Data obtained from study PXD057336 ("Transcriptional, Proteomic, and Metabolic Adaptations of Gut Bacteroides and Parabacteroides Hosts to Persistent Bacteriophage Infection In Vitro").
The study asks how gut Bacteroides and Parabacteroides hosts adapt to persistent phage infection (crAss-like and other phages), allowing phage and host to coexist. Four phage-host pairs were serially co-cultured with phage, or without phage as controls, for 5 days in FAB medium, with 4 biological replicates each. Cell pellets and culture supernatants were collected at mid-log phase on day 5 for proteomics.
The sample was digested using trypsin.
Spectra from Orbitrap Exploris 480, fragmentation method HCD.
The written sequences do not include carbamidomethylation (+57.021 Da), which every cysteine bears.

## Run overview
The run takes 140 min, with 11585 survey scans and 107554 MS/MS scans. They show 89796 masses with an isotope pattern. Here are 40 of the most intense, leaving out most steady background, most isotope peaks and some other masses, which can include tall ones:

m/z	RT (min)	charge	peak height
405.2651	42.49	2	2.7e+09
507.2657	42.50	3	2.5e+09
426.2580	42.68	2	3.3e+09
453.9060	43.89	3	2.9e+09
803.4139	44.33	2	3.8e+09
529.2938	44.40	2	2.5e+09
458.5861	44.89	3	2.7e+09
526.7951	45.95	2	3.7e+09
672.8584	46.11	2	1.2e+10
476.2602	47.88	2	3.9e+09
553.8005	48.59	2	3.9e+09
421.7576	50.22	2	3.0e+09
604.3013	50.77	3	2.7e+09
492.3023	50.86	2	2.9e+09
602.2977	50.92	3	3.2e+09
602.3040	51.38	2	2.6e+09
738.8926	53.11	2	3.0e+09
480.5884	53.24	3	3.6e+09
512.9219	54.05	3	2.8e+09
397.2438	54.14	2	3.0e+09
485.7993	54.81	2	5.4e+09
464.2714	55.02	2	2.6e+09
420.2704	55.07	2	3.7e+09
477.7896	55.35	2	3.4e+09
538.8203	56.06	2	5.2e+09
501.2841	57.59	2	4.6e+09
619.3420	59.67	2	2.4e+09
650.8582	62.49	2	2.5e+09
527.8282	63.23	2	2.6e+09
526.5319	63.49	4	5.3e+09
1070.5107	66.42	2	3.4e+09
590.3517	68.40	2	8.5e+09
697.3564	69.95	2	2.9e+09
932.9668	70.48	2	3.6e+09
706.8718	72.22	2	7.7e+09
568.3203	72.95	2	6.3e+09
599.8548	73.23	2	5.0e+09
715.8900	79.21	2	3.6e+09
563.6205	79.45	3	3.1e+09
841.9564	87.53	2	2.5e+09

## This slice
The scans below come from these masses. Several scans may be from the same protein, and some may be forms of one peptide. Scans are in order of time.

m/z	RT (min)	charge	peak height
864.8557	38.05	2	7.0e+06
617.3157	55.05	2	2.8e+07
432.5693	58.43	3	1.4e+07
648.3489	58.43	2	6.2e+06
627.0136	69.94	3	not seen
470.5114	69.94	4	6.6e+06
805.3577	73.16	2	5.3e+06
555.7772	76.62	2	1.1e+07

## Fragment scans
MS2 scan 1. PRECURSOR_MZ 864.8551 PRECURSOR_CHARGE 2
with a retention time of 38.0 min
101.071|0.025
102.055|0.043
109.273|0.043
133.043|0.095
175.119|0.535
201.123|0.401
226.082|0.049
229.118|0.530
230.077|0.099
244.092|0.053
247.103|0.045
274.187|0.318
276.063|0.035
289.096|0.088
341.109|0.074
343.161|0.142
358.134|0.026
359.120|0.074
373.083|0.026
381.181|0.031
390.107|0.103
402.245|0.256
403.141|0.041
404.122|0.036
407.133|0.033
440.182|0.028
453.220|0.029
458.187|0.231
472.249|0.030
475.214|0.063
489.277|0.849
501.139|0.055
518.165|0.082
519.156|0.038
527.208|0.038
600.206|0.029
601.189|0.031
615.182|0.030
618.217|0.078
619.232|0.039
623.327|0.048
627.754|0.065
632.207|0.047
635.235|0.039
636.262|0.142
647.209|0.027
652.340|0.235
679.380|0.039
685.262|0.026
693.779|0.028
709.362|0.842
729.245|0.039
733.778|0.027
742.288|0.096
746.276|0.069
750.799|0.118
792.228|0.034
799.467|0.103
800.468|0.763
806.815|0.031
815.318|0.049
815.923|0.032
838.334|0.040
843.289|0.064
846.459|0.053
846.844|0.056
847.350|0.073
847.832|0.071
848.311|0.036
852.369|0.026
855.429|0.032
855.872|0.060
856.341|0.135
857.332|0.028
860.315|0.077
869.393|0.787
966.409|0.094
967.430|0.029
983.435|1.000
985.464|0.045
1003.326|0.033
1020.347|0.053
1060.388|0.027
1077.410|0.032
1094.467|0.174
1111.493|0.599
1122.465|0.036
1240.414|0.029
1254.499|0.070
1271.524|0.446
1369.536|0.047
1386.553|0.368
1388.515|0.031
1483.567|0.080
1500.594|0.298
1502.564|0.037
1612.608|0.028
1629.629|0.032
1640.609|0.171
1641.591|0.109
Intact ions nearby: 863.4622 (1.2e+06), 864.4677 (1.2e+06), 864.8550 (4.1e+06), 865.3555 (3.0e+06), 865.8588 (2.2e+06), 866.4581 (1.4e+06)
Putative peptide: VENDCQNCGYSQVR
Confidence: 99%
Source protein: TonB-dependent receptor (DW712_06410, A0A414LGC4, Bacteroides intestinalis)
Interpreted peaks: 983.435 (y8) | 489.277 (y4) | 709.362 (y6) | 869.393 (y7) | 1111.493 (y9) | 175.119 (y1) | 229.118 (b2) | 1271.524 (y10) | 201.123 (a2) | 1386.553 (y11) | 274.187 (y2) | 1500.594 (y12) | 402.245 (y3) | 652.340 (y5) | 458.187 (b4) | 1094.467 (y9-NH3) | 343.161 (b3) | 636.262 (y10++) | 856.341 (p-NH3++) | 750.799 (y12++) | 390.107 (int. NDC) | 230.077 (int. ND) | 742.288 (y12-NH3++) | 133.043 (imm. C(cam)) | 966.409 (y8-NH3) | 289.096 (int. CQ) | 518.165 (int. NDCQ) | 1483.567 (y12-NH3) | 618.217 (b5) | 860.315 (b7) | 359.120 (int. END) | 341.109 (int. END-H2O) | 1254.499 (y10-NH3) | 746.276 (b6) | 627.754 (y10-NH3++) | 843.289 (b7-NH3) | 244.092 (int. EN) | 1020.347 (b8) | 815.318 (y13++) | 226.082 (int. EN-H2O) | 1369.536 (y11-NH3) | 102.055 (imm. E) | 403.141 (int. CQN) | 729.245 (b6-NH3) | 404.122 (int. DCQ) | 276.063 (int. DC) | 1003.326 (b8-NH3) | 1629.629 (y13) | 806.815 (y13-NH3++) | 601.189 (b5-NH3) | 472.249 (y4-NH3) | 600.206 (b5-H2O) | 440.182 (b4-H2O) | 693.779 (y11++) | 1612.608 (y13-NH3) | 685.262 (y11-NH3++) | 852.369 (y7-NH3) | 101.071 (imm. Q)

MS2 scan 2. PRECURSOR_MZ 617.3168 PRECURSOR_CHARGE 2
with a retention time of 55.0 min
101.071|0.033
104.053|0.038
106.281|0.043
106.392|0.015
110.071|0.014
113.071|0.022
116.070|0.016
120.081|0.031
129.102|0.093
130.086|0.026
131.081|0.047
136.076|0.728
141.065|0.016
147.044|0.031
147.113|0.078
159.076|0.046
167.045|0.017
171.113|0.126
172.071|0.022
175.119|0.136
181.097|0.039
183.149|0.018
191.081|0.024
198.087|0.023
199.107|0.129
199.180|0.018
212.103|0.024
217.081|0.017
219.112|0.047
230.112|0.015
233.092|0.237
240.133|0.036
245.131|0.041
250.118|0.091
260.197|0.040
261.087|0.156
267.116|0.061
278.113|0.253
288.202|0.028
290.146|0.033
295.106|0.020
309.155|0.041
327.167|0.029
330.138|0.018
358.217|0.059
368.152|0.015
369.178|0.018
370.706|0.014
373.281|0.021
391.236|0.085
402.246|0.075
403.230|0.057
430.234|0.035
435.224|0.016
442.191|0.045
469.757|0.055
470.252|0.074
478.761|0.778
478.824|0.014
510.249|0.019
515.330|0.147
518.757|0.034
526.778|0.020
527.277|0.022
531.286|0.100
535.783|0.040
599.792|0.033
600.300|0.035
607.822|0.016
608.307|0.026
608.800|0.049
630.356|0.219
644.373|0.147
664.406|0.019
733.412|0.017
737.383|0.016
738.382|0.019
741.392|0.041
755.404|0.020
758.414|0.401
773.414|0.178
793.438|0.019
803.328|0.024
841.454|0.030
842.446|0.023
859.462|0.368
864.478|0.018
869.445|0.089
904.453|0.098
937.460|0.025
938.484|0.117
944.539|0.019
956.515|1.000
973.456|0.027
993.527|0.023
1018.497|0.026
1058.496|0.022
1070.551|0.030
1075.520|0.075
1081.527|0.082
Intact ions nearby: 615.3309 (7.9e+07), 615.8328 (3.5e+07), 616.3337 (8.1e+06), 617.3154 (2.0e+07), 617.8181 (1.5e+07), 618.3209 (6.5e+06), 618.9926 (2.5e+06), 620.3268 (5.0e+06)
Putative peptide: YNPTQDINIR
Confidence: 99%
Source protein: TonB-dependent receptor (DW712_06410, A0A414LGC4, Bacteroides intestinalis)
Interpreted peaks: 956.515 (y8) | 478.761 (y8++) | 136.076 (imm. Y) | 758.414 (y6) | 859.462 (y7) | 278.113 (b2) | 630.356 (y5) | 261.087 (b2-NH3) | 515.330 (y4) | 175.119 (y1) | 199.107 (int. PT) | 171.113 (int. PT-CO) | 250.118 (a2) | 402.246 (y3) | 470.252 (y8-NH3++) | 469.757 (y8-H2O++) | 608.800 (p-NH3++) | 442.191 (int. PTQD) | 309.155 (int. PTQ-H2O) | 741.392 (y6-NH3) | 535.783 (y9++) | 181.097 (int. PT-H2O) | 430.234 (y7++) | 101.071 (imm. Q) | 841.454 (y7-H2O) | 1070.551 (y9) | 327.167 (int. PTQ) | 288.202 (y2) | 608.307 (p-H2O++) | 212.103 (int. NP) | 527.277 (y9-H2O++ isotope) | 526.778 (y9-H2O++) | 230.112 (int. TQ) | 370.706 (y6-H2O++)

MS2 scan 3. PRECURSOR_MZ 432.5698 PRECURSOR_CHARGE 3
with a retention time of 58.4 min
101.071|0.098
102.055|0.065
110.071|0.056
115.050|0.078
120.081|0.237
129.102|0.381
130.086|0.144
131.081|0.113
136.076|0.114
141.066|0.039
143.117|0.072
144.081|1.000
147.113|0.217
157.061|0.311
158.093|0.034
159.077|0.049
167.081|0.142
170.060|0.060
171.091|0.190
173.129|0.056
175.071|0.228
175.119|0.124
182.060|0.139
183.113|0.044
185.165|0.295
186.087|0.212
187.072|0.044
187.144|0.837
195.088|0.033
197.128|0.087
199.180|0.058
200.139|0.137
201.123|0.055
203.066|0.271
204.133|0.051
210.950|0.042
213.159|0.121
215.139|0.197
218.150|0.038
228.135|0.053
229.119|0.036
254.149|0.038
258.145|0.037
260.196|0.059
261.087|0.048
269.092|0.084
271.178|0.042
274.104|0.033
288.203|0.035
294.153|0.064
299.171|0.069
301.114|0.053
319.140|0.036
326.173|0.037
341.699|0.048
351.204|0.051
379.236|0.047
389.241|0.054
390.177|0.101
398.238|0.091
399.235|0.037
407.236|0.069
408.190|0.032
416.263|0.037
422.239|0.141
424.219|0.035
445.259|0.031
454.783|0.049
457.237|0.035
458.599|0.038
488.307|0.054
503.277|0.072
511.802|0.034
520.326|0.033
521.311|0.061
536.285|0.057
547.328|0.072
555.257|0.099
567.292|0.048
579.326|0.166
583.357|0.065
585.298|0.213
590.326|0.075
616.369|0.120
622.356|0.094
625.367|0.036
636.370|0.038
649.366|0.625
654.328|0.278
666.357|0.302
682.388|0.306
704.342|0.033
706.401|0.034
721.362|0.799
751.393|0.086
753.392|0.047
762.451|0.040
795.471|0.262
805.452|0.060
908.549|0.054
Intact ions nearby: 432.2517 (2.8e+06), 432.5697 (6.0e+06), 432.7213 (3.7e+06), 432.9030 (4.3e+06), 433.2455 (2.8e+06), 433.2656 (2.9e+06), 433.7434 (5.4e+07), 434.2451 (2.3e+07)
Putative peptide: SDANIIGHVLEK
Confidence: 99%
Source protein: TonB-dependent receptor (DW712_06410, A0A414LGC4, Bacteroides intestinalis)
Interpreted peaks: 129.102 (y1-H2O) | 682.388 (y6) | 203.066 (b2) | 795.471 (y7) | 175.071 (a2) | 147.113 (y1) | 130.086 (y1-NH3) | 398.238 (y7++) | 547.328 (y10++) | 102.055 (imm. E) | 110.071 (imm. H) | 389.241 (y3) | 908.549 (y8) | 488.307 (y4) | 454.783 (y8++) | 341.699 (y6++) | 258.145 (y2-H2O) | 625.367 (y5) | 511.802 (y9++) | 274.104 (b3)

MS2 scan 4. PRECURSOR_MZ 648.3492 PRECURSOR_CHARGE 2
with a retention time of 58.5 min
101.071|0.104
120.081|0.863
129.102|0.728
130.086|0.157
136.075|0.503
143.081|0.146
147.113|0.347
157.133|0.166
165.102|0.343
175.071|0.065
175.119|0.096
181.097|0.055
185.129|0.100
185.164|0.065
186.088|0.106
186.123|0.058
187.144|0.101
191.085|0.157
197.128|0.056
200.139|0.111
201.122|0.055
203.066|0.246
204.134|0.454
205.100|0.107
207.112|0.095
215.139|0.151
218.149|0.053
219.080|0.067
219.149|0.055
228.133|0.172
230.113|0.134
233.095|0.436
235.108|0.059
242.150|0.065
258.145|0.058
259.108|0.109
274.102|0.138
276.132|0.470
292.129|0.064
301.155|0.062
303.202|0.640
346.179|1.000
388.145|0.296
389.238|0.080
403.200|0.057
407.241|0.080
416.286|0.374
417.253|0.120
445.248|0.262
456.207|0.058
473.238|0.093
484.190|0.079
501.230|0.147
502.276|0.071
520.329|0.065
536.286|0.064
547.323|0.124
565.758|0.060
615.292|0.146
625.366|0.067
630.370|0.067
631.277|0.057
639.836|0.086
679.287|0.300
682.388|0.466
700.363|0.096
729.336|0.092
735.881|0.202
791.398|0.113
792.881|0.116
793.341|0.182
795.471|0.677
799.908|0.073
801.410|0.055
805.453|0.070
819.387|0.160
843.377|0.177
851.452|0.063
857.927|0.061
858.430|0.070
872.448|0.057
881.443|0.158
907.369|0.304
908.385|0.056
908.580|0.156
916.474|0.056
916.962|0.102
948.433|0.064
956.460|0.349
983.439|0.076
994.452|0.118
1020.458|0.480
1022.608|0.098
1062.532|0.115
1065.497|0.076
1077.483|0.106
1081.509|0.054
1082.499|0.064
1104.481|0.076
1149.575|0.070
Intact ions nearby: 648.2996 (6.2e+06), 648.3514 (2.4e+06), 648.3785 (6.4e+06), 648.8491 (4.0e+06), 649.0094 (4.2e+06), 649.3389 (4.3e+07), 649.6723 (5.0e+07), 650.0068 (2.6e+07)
Same neutral mass as scan 3, in a different charge state and at about the same time. The peaks in common include scan 3's b2, b3, y1, y3, y5, y6, y7 and y10++.
Putative peptide: SDANIIGHVLEK
Confidence: 99%
Source protein: TonB-dependent receptor (DW712_06410, A0A414LGC4, Bacteroides intestinalis)
Interpreted peaks: 129.102 (y1-H2O) | 795.471 (y7) | 682.388 (y6) | 147.113 (y1) | 388.145 (b4) | 203.066 (b2) | 130.086 (y1-NH3) | 501.230 (b5) | 274.102 (b3) | 547.323 (y10++) | 1022.608 (y9) | 473.238 (a5) | 639.836 (p-NH3++) | 389.238 (y3) | 1149.575 (b11) | 625.366 (y5) | 175.071 (a2) | 258.145 (y2-H2O)

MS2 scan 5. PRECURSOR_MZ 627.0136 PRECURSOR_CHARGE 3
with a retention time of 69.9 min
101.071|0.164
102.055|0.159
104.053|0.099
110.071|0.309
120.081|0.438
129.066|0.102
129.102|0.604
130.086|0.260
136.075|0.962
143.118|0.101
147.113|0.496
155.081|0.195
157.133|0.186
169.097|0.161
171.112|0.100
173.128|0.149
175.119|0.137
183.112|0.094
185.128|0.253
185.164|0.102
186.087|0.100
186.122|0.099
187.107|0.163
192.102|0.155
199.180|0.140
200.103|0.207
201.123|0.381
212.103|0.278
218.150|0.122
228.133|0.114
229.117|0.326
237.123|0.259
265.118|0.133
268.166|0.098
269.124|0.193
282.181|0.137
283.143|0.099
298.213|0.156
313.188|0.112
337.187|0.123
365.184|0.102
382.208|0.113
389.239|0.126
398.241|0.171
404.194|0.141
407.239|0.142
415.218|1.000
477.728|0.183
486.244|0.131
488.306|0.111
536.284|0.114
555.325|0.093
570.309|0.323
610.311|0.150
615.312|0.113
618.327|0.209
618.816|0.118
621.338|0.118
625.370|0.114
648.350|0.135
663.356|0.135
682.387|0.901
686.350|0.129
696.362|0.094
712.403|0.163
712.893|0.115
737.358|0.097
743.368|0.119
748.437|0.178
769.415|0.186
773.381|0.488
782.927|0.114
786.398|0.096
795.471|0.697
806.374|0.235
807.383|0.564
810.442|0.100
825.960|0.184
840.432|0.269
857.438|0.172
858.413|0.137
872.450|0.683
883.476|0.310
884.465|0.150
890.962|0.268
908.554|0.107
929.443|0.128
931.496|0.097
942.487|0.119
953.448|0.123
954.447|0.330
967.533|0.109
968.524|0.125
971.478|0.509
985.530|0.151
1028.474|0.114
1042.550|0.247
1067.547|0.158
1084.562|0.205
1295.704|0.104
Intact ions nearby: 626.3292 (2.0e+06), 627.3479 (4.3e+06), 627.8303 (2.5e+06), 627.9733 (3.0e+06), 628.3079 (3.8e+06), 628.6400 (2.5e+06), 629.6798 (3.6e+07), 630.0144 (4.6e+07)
Compared with scan 3, the neutral mass is about 583.33 Da heavier. The peaks in common include scan 3's y1, y3, y4, y5, y6, y7, y7++ and y8. Shifted by that mass: that scan's b2 to 786.398 (b7 here), b3 to 857.438 (b8 here).
Putative peptide: IDLNKSDANIIGHVLEK
Confidence: 99%
Source protein: TonB-dependent receptor (DW712_06410, A0A414LGC4, Bacteroides intestinalis)
Interpreted peaks: 682.387 (y6) | 795.471 (y7) | 129.102 (y1-H2O) | 971.478 (b9) | 147.113 (y1) | 201.123 (a2) | 954.447 (b9-NH3) | 229.117 (b2) | 883.476 (y16++) | 110.071 (imm. H) | 130.086 (y1-NH3) | 1084.562 (b10) | 769.415 (y14++) | 825.960 (y15++) | 477.728 (b9-NH3++) | 857.438 (b8) | 398.241 (y7++) | 712.403 (y13++) | 102.055 (imm. E) | 1067.547 (b10-NH3) | 407.239 (int. IGHV) | 648.350 (y12++) | 486.244 (b9++) | 389.239 (y3) | 621.338 (p-NH3+++) | 625.370 (y5) | 313.188 (y5++) | 488.306 (y4) | 908.554 (y8) | 1295.704 (y12) | 786.398 (b7) | 696.362 (b13++)

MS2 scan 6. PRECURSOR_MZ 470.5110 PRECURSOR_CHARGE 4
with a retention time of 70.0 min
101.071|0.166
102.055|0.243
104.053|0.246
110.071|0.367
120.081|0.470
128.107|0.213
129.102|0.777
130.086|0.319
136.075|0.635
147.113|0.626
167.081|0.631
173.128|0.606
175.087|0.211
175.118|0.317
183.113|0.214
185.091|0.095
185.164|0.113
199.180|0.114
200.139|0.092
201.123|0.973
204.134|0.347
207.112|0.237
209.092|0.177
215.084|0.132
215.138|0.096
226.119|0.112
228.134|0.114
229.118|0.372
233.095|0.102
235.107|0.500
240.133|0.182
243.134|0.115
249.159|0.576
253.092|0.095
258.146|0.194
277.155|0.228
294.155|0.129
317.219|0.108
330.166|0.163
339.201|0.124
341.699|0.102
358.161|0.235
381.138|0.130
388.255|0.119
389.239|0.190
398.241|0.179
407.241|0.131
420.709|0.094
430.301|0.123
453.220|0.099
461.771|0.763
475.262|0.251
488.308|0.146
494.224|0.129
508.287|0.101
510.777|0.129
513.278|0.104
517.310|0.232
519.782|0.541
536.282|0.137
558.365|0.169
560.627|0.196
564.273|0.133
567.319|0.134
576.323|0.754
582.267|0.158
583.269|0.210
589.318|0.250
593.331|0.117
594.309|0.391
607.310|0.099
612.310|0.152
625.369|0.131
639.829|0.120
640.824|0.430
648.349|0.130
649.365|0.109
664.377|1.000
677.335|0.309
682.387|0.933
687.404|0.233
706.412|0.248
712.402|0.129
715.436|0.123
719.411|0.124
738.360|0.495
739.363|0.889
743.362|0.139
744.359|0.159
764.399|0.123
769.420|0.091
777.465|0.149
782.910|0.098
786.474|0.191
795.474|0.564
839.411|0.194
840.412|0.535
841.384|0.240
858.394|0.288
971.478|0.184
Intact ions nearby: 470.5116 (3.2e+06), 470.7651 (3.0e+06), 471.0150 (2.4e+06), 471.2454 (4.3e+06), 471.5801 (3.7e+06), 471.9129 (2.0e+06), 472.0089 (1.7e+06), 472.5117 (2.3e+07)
Same neutral mass as scan 5, at another charge and at about the same time. The peaks in common include that scan's y4, y5, y6, y7, y7++, y12++, y13++ and y14++.
Putative peptide: IDLNKSDANIIGHVLEK
Confidence: 99%
Source protein: TonB-dependent receptor (DW712_06410, A0A414LGC4, Bacteroides intestinalis)
Interpreted peaks: 664.377 (y6-H2O) | 201.123 (a2) | 682.387 (y6) | 129.102 (y1-H2O) | 147.113 (y1) | 795.474 (y7) | 840.412 (b8-NH3) | 229.118 (b2) | 110.071 (imm. H) | 130.086 (y1-NH3) | 475.262 (y13+++) | 589.318 (y16+++) | 102.055 (imm. E) | 258.146 (y2-H2O) | 389.239 (y3) | 971.478 (b9) | 398.241 (y7++) | 777.465 (y7-H2O) | 488.308 (y4) | 567.319 (b5-NH3) | 625.369 (y5) | 407.241 (int. IGHV) | 648.349 (y12++) | 294.155 (int. GHV) | 712.402 (y13++) | 639.829 (y12-NH3++) | 228.134 (y6+++) | 513.278 (y14+++) | 341.699 (y6++) | 420.709 (b8-NH3++) | 769.420 (y14++)

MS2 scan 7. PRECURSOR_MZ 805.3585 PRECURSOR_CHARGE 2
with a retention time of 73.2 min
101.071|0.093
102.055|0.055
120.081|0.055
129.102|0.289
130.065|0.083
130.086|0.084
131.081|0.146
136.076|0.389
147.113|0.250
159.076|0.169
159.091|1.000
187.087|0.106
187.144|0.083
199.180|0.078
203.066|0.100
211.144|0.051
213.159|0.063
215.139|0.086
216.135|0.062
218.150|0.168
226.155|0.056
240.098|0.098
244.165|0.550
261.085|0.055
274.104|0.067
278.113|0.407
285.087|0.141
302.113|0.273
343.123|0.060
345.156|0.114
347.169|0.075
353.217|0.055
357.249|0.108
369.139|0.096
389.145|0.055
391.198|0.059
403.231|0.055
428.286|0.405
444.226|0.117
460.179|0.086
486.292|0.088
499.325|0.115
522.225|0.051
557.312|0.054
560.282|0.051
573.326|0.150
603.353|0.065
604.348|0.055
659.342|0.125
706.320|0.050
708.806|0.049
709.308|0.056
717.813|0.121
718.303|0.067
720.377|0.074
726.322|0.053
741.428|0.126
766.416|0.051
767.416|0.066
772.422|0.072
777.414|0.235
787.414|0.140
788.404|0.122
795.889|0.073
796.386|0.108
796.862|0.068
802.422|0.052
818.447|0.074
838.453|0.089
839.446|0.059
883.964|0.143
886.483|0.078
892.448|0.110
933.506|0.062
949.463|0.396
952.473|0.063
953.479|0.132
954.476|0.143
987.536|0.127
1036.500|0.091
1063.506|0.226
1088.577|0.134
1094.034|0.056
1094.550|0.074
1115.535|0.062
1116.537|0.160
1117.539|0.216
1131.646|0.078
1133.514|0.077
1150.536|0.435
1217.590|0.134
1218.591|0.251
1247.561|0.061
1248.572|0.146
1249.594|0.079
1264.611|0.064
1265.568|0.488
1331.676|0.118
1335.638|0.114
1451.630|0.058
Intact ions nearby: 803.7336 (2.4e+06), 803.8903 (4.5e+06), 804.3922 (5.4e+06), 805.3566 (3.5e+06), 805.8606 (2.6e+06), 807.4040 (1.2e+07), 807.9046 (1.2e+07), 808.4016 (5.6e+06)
Putative peptide: SAWDSNGDGFSELPK
Confidence: 99%
Source protein: TonB-dependent receptor (DW712_06410, A0A414LGC4, Bacteroides intestinalis)
Interpreted peaks: 159.091 (imm. W) | 244.165 (y2) | 1265.568 (y12) | 1150.536 (y11) | 949.463 (y9) | 129.102 (y1-H2O) | 147.113 (y1) | 777.414 (y7) | 1063.506 (y10) | 159.076 (b2) | 573.326 (y5) | 131.081 (a2) | 717.813 (y13-NH3++) | 345.156 (b3) | 892.448 (y8) | 357.249 (y3) | 486.292 (y4) | 460.179 (b4) | 130.086 (y1-NH3) | 1133.514 (y11-NH3) | 1247.561 (y12-H2O) | 1451.630 (y13) | 226.155 (y2-H2O) | 102.055 (imm. E) | 120.081 (imm. F) | 389.145 (int. WDS) | 726.322 (y13++)
Further peaks fit a co-eluting peptide: YNLTYDAYSLGAGAK, 2+, precursor 803.89. Ions: 218.150 (y2) | 278.113 (b2) | 391.198 (b3) | 403.231 (y5) | 952.473 (y10) | 1115.535 (y11)

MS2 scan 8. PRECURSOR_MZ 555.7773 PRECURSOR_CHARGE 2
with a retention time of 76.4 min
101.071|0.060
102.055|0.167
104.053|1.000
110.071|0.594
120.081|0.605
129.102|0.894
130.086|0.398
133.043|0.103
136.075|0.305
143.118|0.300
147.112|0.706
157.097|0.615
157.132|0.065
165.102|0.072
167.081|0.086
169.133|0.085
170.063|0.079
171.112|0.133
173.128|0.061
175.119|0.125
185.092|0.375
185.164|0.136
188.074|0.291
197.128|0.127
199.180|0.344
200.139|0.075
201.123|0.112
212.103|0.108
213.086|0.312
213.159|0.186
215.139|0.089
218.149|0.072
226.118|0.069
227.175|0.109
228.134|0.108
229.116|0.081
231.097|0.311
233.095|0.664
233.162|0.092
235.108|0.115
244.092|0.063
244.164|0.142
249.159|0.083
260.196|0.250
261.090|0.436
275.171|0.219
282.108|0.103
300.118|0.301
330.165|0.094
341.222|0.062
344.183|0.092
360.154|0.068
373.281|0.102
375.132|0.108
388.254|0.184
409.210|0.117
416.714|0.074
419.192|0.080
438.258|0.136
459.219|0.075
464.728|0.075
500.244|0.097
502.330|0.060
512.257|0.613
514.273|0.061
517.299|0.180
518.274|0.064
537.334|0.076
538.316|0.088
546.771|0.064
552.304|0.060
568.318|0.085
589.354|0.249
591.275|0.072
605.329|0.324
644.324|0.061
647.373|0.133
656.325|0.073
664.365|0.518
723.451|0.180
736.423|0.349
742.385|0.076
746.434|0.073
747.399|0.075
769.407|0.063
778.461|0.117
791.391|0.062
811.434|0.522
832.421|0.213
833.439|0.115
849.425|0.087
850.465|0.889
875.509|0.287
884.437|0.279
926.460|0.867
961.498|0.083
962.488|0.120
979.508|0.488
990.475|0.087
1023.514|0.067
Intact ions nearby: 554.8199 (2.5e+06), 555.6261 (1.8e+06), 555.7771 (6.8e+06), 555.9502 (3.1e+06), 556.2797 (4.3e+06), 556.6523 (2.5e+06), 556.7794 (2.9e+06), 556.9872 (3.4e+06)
Putative peptide: SPDFFELGAK
Confidence: 99%
Source protein: TonB-dependent receptor (DW712_06410, A0A414LGC4, Bacteroides intestinalis)
Interpreted peaks: 129.102 (y1-H2O) | 926.460 (y8) | 147.112 (y1) | 157.097 (a2) | 512.257 (y9++) | 120.081 (imm. F) | 811.434 (y7) | 664.365 (y6) | 130.086 (y1-NH3) | 185.092 (b2) | 300.118 (b3) | 275.171 (y3) | 388.254 (y4) | 517.299 (y5) | 102.055 (imm. E) | 201.123 (y2-NH3) | 282.108 (b3-H2O) | 167.081 (b2-H2O) | 200.139 (y2-H2O) | 218.149 (y2) | 360.154 (int. PDF) | 1023.514 (y9) | 546.771 (p-H2O++)
Further peaks fit a co-eluting peptide: MENFSELIK, 2+, precursor 555.78. Ions: 260.196 (y2) | 261.090 (b2) | 373.281 (y3) | 375.132 (b3) | 589.354 (y5) | 736.423 (y6) | 850.465 (y7) | 979.508 (y8)

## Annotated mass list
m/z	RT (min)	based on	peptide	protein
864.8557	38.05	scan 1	VENDCQNCGYSQVR	TonB-dependent receptor (A0A414LGC4)
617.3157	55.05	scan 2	YNPTQDINIR	TonB-dependent receptor (A0A414LGC4)
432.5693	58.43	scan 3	SDANIIGHVLEK	TonB-dependent receptor (A0A414LGC4)
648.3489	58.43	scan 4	SDANIIGHVLEK	TonB-dependent receptor (A0A414LGC4)
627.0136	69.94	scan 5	IDLNKSDANIIGHVLEK	TonB-dependent receptor (A0A414LGC4)
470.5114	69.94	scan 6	IDLNKSDANIIGHVLEK	TonB-dependent receptor (A0A414LGC4)
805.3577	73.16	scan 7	SAWDSNGDGFSELPK	TonB-dependent receptor (A0A414LGC4)
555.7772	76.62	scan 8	SPDFFELGAK	TonB-dependent receptor (A0A414LGC4)

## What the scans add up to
- Scans 1, 2, 3, 4, 5, 6, 7 and 8: 6 peptides of TonB-dependent receptor (DW712_06410, A0A414LGC4, Bacteroides intestinalis). These scans cover residues 23-39, 163-176, 291-305, 530-539 and 741-750 of its 807 residues.